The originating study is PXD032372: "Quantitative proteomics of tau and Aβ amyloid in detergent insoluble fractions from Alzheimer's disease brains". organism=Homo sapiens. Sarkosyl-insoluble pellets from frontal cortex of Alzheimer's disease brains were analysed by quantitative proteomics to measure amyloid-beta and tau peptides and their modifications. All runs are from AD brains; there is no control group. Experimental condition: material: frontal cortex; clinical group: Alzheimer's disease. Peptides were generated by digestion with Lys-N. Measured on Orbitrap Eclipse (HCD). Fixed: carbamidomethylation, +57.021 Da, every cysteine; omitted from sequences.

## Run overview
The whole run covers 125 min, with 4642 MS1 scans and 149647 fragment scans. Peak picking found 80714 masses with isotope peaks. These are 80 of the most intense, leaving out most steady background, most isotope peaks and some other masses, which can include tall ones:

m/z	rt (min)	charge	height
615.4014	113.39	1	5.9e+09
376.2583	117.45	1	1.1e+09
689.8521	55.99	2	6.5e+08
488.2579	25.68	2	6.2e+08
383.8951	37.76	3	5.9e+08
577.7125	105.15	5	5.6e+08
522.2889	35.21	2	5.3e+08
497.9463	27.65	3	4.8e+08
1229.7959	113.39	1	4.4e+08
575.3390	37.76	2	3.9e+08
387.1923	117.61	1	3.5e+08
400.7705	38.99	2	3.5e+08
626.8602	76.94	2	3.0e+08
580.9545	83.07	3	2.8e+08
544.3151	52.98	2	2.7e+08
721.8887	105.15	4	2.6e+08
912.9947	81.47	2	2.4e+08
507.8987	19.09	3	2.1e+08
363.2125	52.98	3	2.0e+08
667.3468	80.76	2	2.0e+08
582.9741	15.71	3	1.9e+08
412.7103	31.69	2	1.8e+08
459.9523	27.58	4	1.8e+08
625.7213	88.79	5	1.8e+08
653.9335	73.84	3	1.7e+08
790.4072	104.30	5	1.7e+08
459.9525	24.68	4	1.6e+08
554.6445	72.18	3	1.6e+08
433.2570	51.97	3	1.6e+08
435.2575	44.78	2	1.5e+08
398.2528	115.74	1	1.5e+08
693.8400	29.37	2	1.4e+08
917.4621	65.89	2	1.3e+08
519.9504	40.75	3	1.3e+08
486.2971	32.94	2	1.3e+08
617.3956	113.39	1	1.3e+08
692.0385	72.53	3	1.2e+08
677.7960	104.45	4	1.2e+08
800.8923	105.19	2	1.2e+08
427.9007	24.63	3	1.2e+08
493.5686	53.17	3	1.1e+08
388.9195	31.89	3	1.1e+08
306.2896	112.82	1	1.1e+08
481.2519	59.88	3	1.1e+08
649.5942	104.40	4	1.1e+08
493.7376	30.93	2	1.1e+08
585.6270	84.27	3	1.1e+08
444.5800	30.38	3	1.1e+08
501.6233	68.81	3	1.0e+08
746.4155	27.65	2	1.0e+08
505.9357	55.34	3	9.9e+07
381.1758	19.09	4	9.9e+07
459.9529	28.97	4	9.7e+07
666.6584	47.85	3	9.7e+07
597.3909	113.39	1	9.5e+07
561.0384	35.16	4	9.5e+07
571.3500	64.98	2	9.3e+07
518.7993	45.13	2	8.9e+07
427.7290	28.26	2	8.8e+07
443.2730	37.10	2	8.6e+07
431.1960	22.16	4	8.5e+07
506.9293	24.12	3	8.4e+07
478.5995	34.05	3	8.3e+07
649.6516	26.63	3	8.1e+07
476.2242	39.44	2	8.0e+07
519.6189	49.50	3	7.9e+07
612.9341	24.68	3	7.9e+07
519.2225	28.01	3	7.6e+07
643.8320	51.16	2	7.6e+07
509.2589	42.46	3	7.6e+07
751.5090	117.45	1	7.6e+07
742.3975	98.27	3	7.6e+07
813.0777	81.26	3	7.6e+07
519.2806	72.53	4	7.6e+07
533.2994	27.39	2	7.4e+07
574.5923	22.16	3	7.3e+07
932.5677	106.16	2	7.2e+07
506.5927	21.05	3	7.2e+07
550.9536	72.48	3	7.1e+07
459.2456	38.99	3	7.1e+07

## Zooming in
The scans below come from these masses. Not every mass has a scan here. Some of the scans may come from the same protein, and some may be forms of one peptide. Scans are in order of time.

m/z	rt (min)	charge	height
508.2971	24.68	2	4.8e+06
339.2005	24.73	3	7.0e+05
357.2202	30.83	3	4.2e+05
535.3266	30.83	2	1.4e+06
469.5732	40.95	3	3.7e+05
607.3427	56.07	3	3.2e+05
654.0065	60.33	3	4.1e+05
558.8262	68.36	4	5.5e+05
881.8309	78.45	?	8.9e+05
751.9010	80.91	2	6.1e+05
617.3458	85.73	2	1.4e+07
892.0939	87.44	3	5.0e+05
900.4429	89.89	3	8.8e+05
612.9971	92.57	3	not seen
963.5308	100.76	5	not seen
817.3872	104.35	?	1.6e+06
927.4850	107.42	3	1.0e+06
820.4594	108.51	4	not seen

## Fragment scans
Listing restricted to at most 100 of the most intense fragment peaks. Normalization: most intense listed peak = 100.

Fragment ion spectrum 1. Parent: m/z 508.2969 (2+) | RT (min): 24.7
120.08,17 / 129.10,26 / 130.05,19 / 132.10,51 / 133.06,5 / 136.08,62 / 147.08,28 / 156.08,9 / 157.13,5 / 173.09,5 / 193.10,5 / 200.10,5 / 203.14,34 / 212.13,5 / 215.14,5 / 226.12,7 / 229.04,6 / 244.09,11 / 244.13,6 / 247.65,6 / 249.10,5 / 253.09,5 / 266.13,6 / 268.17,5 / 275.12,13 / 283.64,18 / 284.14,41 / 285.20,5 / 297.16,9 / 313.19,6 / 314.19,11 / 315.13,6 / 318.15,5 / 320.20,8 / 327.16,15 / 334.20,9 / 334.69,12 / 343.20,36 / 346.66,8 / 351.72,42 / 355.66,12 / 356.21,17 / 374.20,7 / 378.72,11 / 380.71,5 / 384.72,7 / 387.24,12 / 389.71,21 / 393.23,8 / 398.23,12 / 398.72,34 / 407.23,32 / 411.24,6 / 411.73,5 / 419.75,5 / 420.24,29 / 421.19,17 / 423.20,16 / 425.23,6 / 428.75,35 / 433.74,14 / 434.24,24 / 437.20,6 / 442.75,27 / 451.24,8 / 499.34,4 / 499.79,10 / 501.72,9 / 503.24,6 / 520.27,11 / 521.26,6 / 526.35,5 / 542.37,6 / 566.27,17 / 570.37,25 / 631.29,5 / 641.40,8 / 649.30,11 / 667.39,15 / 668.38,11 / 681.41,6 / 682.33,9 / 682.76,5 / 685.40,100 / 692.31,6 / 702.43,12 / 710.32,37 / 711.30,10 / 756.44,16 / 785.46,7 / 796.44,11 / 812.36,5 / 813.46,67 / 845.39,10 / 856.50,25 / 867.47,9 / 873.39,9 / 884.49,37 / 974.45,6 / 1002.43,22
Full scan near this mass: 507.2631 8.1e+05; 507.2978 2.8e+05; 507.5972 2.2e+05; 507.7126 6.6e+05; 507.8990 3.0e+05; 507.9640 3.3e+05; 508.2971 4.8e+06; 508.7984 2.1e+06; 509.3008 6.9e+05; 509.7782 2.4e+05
Labelled peaks:
mz,ion
132.10,y1
203.14,y2
285.20,b2
499.34,b4
570.37,b5
685.40,b6
343.20,b6^2
813.46,b7
407.23,b7^2
884.49,b8
442.75,b8^2
313.19,y3-H2O
268.17,b2-NH3
667.39,b6-H2O
334.20,b6-H2O^2
334.69,b6-NH3^2
796.44,b7-NH3
398.23,b7-H2O^2
398.72,b7-NH3^2
867.47,b8-NH3
433.74,b8-H2O^2
434.24,b8-NH3^2
542.37,a5
785.46,a7
856.50,a8
499.79,prec-NH3^2
315.13,int ADQ
Leading candidate: KRITADQAL, probability 99%

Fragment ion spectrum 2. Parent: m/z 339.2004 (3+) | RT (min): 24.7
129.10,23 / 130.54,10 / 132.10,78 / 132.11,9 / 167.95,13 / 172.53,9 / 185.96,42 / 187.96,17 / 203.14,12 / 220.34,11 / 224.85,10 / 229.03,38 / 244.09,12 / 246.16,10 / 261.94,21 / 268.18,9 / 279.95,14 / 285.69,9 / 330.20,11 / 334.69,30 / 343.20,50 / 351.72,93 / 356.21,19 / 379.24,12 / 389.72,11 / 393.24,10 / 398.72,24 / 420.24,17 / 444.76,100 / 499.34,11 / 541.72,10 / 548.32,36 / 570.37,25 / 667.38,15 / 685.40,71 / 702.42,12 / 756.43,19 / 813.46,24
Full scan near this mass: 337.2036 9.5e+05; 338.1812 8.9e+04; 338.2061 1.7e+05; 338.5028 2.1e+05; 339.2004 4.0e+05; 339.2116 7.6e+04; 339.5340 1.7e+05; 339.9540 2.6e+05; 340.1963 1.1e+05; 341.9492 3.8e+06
The same neutral mass as scan 1, at another charge and at about the same time. The peaks in common include scan 1's b4, b5, b6, b6^2, b7, y1 and y2.
Labelled peaks:
mz,ion
132.10,y1
203.14,y2
499.34,b4
570.37,b5
285.69,b5^2
685.40,b6
343.20,b6^2
813.46,b7
268.18,b2-NH3
667.38,b6-H2O
334.69,b6-NH3^2
398.72,b7-NH3^2
Leading candidate: KRITADQAL, probability 99%

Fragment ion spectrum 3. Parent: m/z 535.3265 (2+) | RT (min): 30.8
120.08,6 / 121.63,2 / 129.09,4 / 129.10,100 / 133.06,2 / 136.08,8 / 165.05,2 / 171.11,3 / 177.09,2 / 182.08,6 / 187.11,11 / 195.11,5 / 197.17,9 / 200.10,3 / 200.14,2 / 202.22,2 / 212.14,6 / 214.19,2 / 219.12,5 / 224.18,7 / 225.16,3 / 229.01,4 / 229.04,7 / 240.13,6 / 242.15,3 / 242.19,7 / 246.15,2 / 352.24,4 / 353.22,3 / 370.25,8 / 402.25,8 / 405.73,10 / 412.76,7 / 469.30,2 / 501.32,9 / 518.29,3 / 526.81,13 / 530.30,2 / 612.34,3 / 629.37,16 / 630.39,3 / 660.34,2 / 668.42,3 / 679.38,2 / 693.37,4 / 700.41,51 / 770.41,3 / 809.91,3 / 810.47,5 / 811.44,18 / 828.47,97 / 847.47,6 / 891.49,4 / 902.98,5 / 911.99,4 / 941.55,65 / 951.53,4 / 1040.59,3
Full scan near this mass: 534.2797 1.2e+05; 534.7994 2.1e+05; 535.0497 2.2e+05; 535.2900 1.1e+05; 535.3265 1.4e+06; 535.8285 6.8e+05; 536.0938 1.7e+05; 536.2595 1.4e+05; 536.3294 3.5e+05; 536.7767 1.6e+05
Labelled peaks:
mz,ion
133.06,y2
246.15,y3
402.25,y4
501.32,y5
629.37,y6
700.41,y7
828.47,y8
941.55,y9
242.19,b2
370.25,b3
412.76,b7^2
469.30,b8^2
612.34,y6-NH3
811.44,y8-NH3
224.18,b2-H2O
225.16,b2-NH3
352.24,b3-H2O
353.22,b3-NH3
214.19,a2
526.81,prec-NH3^2
171.11,int IG
200.10,int QA
Leading candidate: KLQAQVRIGG, probability 99%

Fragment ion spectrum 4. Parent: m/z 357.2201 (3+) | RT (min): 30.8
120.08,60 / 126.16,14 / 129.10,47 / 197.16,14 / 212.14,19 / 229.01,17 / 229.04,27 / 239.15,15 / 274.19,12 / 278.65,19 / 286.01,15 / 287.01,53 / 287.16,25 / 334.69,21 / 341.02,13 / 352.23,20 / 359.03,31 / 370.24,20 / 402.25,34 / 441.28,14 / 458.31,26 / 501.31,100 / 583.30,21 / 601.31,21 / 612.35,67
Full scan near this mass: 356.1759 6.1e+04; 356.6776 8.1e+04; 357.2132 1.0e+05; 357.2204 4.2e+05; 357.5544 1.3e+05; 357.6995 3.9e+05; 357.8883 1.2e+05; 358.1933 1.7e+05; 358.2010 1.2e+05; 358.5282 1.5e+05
The same neutral mass as scan 3, at another charge and at about the same time. Recurring here: that scan's b3, y4 and y5.
Labelled peaks:
mz,ion
402.25,y4
501.31,y5
370.24,b3
441.28,b4
612.35,y6-NH3
352.23,b3-H2O
212.14,b4-H2O^2
Leading candidate: KLQAQVRIGG, probability 90%

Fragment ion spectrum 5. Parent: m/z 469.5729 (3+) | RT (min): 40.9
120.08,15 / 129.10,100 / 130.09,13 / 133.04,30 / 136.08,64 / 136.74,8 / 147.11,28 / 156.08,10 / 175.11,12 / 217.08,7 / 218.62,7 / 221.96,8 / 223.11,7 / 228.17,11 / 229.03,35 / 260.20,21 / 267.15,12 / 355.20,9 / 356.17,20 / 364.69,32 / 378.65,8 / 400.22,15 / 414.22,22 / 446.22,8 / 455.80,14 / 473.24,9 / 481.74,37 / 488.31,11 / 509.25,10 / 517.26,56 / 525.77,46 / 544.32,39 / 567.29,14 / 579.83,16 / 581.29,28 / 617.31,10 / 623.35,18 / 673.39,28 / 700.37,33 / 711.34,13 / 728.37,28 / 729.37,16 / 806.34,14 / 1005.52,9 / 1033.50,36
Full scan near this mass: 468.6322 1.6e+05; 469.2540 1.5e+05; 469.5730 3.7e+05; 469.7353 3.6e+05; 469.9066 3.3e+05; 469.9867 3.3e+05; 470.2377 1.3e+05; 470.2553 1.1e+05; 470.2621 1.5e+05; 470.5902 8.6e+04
Labelled peaks:
mz,ion
175.11,y2
228.17,b2
446.22,b7^2
481.74,b8^2
1033.50,b9
517.26,b9^2
581.29,b10^2
120.08,F immonium
136.08,Y immonium
Leading candidate: KVYFHTDAAQAVG, probability 99%

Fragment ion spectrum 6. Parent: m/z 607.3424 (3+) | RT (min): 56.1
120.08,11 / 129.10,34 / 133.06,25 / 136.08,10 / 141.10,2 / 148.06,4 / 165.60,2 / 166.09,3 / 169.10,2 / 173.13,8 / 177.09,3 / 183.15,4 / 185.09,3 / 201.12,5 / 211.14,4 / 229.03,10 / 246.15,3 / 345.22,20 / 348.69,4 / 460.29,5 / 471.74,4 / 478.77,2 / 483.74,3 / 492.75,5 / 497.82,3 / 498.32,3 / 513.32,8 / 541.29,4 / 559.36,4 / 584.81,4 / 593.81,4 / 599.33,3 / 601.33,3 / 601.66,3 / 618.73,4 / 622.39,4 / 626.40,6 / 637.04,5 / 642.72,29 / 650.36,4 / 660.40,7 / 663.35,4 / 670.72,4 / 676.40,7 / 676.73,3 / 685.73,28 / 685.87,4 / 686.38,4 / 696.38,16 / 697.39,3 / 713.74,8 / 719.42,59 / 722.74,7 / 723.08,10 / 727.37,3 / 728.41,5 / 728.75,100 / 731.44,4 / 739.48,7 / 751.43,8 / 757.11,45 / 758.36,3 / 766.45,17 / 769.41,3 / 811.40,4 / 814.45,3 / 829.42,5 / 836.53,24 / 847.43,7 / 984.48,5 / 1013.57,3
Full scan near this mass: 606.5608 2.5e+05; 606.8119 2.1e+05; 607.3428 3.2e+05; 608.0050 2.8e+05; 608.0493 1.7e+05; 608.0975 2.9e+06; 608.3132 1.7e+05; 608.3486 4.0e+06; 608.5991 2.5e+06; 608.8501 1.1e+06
Labelled peaks:
mz,ion
513.32,y4
626.40,y5
739.48,y6
836.53,y7
663.35,b7
847.43,b9
984.48,b10
492.75,b10^2
169.10,b2-NH3
829.42,b9-H2O
483.74,b10-H2O^2
601.33,prec-H2O^3
601.66,prec-NH3^3
120.08,F immonium
Leading candidate: KGTAAFSPSHPLLPLRQ, probability 90%

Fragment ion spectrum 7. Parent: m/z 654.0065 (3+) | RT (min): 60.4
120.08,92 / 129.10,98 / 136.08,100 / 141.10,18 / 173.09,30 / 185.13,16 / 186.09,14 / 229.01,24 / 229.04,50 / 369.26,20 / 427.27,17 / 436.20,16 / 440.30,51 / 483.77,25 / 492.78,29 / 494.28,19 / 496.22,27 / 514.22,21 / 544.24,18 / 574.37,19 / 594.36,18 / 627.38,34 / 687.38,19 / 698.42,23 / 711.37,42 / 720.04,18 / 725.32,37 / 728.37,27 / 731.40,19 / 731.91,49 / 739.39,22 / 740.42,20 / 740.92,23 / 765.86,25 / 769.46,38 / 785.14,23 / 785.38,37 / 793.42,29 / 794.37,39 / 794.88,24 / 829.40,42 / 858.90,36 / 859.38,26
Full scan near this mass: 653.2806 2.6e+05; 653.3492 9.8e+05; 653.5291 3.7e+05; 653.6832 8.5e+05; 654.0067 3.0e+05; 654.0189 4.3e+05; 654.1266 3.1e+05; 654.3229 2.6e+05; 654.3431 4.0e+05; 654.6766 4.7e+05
Labelled peaks:
mz,ion
514.22,y5
728.37,y7
829.40,y8
427.27,b4
627.38,b6
698.42,b7
769.46,b8
492.78,b10^2
496.22,y5-H2O
483.77,b10-H2O^2
120.08,F immonium
Leading candidate: KVQASLAANTFTITGHAET, probability 90%

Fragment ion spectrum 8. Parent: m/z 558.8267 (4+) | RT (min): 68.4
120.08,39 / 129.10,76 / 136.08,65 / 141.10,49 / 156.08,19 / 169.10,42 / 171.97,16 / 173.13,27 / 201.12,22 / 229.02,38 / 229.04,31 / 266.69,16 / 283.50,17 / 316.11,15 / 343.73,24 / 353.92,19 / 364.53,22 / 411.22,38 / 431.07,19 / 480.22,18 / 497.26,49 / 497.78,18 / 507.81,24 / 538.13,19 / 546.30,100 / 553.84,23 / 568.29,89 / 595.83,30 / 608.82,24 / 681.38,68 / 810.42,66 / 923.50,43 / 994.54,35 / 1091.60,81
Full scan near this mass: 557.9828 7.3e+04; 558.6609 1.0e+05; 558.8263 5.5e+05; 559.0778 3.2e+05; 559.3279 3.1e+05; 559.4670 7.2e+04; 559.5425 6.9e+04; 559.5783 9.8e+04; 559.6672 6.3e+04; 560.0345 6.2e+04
Labelled peaks: nothing assigned
Leading candidate: no peptide assigned

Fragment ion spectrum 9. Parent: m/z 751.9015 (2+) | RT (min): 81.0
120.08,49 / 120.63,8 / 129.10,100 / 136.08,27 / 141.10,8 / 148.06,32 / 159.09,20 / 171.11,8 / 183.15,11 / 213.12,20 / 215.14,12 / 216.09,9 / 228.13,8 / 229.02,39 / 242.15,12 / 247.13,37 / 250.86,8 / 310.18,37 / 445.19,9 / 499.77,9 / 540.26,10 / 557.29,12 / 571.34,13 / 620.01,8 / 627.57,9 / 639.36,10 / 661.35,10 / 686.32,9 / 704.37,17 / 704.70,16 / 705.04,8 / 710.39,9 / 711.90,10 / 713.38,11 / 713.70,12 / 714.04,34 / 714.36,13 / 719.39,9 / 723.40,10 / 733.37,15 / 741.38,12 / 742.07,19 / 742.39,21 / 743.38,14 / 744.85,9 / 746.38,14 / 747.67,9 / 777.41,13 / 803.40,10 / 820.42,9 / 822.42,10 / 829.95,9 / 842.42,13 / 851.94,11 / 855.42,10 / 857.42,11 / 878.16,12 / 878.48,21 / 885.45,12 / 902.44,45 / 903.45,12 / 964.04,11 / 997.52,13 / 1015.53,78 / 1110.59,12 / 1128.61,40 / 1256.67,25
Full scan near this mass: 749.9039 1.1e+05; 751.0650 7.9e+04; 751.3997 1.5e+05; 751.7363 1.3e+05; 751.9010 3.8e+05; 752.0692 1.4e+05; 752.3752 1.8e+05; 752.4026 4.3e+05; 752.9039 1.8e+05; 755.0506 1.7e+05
Labelled peaks:
mz,ion
148.06,y1
247.13,y2
571.34,b5
902.44,b8
1015.53,b9
1128.61,b10
1256.67,b11
213.12,b2-NH3
997.52,b9-H2O
1110.59,b10-H2O
743.38,prec-NH3^2
445.19,int LSED
Leading candidate: KTEVLSEDLLQVE, probability 99%

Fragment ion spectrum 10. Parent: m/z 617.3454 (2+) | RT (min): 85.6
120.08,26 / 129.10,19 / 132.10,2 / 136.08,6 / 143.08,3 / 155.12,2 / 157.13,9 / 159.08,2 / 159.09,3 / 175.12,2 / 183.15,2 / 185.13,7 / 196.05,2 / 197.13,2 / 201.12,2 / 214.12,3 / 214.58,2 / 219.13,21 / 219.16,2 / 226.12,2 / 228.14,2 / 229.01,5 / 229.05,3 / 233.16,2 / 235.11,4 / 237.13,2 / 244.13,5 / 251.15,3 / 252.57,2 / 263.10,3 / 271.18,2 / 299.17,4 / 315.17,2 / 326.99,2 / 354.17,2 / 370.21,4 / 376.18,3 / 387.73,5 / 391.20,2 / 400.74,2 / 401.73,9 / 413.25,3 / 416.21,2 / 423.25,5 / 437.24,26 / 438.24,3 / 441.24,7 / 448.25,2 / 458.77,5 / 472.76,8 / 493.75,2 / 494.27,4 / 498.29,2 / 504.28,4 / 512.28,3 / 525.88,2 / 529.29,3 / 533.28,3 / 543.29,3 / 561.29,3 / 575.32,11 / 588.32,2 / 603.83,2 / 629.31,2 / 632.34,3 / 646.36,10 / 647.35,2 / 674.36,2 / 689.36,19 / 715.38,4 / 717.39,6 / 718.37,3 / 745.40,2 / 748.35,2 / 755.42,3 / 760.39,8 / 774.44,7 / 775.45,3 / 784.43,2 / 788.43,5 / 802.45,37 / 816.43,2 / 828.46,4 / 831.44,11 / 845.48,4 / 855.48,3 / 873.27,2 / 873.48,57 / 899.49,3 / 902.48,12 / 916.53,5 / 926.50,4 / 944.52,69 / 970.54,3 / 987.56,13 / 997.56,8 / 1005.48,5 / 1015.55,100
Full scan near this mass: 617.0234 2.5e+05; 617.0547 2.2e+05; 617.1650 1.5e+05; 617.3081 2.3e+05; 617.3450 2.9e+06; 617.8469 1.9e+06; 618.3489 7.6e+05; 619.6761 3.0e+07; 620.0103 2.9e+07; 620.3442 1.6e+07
Labelled peaks:
mz,ion
219.13,y2
244.13,b2
391.20,b3
504.28,b4
575.32,b5
632.34,b6
689.36,b7
802.45,b8
401.73,b8^2
873.48,b9
437.24,b9^2
944.52,b10
472.76,b10^2
1015.55,b11
201.12,y2-H2O
226.12,b2-H2O
784.43,b8-H2O
926.50,b10-H2O
845.48,a9
916.53,a10
987.56,a11
143.08,int AA
157.13,int LA-CO
185.13,int LA
214.12,int AAA
228.14,int GGI
235.11,int DF-CO
263.10,int DF
299.17,int LAGG
376.18,int DFL
120.08,F immonium
Leading candidate: KDFLAGGIAAAIS, probability 99%

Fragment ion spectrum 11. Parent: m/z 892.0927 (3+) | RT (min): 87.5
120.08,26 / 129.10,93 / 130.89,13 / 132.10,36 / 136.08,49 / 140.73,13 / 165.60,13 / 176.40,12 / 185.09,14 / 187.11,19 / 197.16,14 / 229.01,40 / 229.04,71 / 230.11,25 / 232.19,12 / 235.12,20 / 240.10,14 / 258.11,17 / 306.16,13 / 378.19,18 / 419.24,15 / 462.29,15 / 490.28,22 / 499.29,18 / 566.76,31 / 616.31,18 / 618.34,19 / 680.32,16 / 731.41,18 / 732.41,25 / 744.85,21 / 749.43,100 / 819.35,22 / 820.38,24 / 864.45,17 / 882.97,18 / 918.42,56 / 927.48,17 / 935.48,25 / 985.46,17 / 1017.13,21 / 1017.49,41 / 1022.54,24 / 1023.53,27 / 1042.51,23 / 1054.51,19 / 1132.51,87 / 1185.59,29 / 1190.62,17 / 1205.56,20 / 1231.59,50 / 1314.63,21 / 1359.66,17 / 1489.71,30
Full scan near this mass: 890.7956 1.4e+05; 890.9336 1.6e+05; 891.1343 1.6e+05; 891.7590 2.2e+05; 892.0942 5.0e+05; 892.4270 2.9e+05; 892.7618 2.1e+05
Labelled peaks:
mz,ion
132.10,y1
749.43,y8
864.45,y9
935.48,y10
1022.54,y11
1185.59,y12
1314.63,y13
499.29,b5
819.35,b7
918.42,b8
1017.49,b9
1132.51,b10
566.76,b10^2
1231.59,b11
616.31,b11^2
1359.66,b12
680.32,b12^2
744.85,b13^2
820.38,y16-NH3^2
230.11,int QE-CO
235.12,int PH
240.10,int QE-H2O
258.11,int QE
306.16,int PHA
419.24,int PHAI
490.28,int PHAIA
136.08,Y immonium
Leading candidate: KAALDCCVVDVQEYSADPHAIAGAL as its M+1 isotope, probability 99%

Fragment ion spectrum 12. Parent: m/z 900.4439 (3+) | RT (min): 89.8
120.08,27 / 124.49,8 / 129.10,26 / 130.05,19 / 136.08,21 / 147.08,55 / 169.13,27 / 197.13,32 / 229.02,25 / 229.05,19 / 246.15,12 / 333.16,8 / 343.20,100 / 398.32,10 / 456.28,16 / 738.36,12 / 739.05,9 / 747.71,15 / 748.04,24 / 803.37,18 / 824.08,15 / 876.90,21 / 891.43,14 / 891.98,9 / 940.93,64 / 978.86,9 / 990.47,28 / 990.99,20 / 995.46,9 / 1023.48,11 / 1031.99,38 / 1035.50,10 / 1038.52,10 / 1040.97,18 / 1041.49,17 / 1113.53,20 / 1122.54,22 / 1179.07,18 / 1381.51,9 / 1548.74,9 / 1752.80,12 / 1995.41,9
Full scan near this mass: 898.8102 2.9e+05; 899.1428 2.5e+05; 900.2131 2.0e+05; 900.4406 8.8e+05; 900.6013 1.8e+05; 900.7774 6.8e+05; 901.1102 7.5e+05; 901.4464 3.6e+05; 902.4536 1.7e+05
Labelled peaks:
mz,ion
147.08,y1
246.15,y2
343.20,y3
456.28,y4
1548.74,b13
803.37,b14^2
1752.80,b15
876.90,b15^2
940.93,b16^2
990.47,b17^2
1122.54,b19^2
1179.07,b20^2
130.05,y1-NH3
1031.99,b18-H2O^2
1113.53,b19-H2O^2
169.13,int PV-CO
197.13,int PV
333.16,int GFQ
120.08,F immonium
136.08,Y immonium
Leading candidate: KCVLDSCRSLEAEGFQVTYLPVQ, probability 90%

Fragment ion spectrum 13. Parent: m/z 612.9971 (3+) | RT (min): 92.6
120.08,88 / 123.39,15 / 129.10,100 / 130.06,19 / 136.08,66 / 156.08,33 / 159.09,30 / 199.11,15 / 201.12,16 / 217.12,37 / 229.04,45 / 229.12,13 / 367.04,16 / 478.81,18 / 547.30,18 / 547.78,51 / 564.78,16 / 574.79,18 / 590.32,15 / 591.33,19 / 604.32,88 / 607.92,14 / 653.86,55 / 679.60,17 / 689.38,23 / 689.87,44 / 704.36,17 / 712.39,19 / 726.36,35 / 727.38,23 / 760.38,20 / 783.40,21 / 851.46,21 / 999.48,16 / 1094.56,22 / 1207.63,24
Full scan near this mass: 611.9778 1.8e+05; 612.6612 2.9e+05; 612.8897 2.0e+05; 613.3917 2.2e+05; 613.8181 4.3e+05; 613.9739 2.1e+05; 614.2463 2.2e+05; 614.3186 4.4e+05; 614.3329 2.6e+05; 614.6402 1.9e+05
Labelled peaks:
mz,ion
217.12,y2
1094.56,b10
547.78,b10^2
1207.63,b11
604.32,b11^2
653.86,b12^2
689.38,b13^2
199.11,y2-H2O
760.38,y14-H2O^2
547.30,b5-H2O
689.87,b13^2+i
Leading candidate: KGLEHVTVDDLVAEITP as its M+1 isotope, probability 90%

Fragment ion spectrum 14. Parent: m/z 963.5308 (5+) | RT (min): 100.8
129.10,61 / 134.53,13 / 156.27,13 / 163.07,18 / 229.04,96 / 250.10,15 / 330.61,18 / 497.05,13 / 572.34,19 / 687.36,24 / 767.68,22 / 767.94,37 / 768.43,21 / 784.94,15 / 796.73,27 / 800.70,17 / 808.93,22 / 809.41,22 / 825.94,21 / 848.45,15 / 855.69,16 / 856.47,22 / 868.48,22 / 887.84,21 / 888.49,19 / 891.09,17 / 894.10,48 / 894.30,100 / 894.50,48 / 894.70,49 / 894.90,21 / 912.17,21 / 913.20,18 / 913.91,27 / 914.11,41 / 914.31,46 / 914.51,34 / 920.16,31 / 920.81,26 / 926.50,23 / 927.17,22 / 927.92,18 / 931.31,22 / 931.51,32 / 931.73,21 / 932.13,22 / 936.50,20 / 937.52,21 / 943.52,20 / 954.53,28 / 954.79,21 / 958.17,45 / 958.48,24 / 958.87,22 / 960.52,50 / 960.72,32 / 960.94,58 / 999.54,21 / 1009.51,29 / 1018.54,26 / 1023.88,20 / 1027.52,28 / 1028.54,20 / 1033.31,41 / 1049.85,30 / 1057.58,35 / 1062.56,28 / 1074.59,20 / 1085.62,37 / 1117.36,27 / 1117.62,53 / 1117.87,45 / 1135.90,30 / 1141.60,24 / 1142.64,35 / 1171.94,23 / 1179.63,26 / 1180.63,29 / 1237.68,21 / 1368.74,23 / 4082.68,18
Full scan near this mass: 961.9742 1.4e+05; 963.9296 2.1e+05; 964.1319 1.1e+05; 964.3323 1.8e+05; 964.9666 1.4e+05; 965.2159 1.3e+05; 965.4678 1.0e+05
Labelled peaks: nothing assigned
Leading candidate: not identified

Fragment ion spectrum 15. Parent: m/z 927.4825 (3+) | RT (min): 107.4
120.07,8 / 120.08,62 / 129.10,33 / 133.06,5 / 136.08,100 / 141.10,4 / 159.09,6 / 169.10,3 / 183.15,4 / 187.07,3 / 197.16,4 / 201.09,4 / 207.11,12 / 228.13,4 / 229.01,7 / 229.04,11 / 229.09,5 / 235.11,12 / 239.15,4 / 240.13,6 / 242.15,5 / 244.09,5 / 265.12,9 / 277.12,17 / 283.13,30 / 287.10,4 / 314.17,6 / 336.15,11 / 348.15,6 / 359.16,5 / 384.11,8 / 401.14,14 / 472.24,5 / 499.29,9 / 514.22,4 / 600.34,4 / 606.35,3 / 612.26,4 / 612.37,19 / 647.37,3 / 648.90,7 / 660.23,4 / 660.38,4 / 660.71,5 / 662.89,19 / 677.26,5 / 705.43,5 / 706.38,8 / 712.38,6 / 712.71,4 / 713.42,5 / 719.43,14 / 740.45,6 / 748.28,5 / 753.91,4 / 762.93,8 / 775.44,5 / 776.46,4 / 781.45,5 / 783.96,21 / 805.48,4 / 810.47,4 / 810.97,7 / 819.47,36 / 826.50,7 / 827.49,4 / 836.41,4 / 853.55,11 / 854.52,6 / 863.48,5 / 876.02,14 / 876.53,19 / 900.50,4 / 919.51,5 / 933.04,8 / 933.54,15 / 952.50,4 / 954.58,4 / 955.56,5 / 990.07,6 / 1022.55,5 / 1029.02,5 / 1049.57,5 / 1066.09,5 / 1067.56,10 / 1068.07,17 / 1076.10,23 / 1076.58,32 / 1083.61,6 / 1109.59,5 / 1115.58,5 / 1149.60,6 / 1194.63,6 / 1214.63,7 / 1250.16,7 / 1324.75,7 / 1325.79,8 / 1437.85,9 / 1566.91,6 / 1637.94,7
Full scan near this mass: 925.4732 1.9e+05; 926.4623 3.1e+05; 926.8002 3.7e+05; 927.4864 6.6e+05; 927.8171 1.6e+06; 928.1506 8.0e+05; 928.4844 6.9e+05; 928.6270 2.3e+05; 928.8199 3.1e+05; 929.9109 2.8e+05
Labelled peaks:
mz,ion
120.07,y1
283.13,y2
499.29,b4
612.37,b5
740.45,b6
853.55,b7
606.35,b10^2
662.89,b11^2
1437.85,b12
719.43,b12^2
1566.91,b13
783.96,b13^2
1637.94,b14
819.47,b14^2
876.02,b15^2
933.04,b16^2
990.07,b17^2
1076.10,b19^2
1149.60,b20^2
265.12,y2-H2O
336.15,y3-H2O
612.26,y5-H2O
239.15,b2-H2O
240.13,b2-NH3
120.08,b2-H2O^2
775.44,b13-NH3^2
810.47,b14-H2O^2
810.97,b14-NH3^2
1067.56,b19-NH3^2
201.09,int EA
207.11,int AY-CO
228.13,int IN
229.09,int NN
235.11,int AY
242.15,int QL
277.12,int FE
287.10,int NGD
314.17,int IEA
348.15,int FEA
359.16,int TEQ
401.14,int NNGD
472.24,int ITEQ
136.08,Y immonium
876.53,b15^2+i
933.54,b16^2+i
1068.07,b19-NH3^2+i
Leading candidate: KQEIIKITEQLIEAINNGDFEAYT, probability 99%

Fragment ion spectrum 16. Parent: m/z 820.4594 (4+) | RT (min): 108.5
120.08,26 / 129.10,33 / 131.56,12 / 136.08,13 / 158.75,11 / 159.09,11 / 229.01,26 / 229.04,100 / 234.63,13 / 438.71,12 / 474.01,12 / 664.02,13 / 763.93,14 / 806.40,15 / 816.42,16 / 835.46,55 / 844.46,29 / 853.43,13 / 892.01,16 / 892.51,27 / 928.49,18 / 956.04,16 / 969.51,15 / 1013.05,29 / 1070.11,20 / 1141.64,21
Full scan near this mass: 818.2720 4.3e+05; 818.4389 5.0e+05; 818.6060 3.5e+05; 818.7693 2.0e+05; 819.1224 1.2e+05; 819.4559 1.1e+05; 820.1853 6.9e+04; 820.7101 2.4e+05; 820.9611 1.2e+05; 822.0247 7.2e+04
Labelled peaks:
mz,ion
835.46,y16^2
892.01,y17^2
956.04,y18^2
1013.05,y19^2
844.46,b7
1141.64,b10
892.51,y17^2+i
Leading candidate: KQLTEMLPSILNQLGADSLTSLRRLAEALP, probability 60% / other, probability 40%

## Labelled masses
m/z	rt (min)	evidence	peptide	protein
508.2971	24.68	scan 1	KRITADQAL	CAMK2G
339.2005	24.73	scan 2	KRITADQAL	CAMK2G
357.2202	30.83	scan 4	KLQAQVRIGG	BTF3 (or a close relative)
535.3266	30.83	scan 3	KLQAQVRIGG	BTF3 (or a close relative)
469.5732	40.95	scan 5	KVYFHTDAAQAVG	NFS1
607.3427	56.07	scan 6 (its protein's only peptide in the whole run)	KGTAAFSPSHPLLPLRQ	CAMSAP1 (rests on one peptide)
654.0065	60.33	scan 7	KVQASLAANTFTITGHAET	BTF3
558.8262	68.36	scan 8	unknown	-
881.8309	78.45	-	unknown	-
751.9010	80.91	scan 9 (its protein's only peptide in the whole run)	KTEVLSEDLLQVE	ARHGAP44 (rests on one peptide)
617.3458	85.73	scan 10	KDFLAGGIAAAIS	SLC25A6
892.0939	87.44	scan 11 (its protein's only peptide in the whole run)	KAALDCCVVDVQEYSADPHAIAGAL as its M+1 isotope	ARHGAP44 (rests on one peptide)
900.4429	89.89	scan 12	KCVLDSCRSLEAEGFQVTYLPVQ	NFS1
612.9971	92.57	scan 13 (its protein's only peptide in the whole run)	KGLEHVTVDDLVAEITP as its M+1 isotope	ENY2 (rests on one peptide)
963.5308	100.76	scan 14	unknown	-
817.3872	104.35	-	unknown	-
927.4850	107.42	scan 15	KQEIIKITEQLIEAINNGDFEAYT	CAMK2G
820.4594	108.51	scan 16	KQLTEMLPSILNQLGADSLTSLRRLAEALP (uncertain)	BTF3, if the peptide is right

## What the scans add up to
- Scans 1, 2 and 15: 2 peptides of Calcium/calmodulin-dependent protein kinase type II subunit gamma (CAMK2G, Q13555). These scans cover residues 259-267 and 427-450 of its 558 residues.
- Scans 3, 4 and 7: 2 peptides of Transcription factor BTF3 (BTF3, P20290). These scans cover residues 57-66 and 122-140 of its 206 residues. 1 of the peptides could also come from a close relative. Scan 16 may belong here too.
- Scans 5 and 12: 2 peptides of Cysteine desulfurase (NFS1, Q9Y697). These scans cover residues 157-179 and 226-238 of its 457 residues.
- Scans 9 and 11: 2 peptides of Rho GTPase-activating protein 44 (ARHGAP44, Q17R89). These scans cover residues 21-33 and 303-327 of its 818 residues.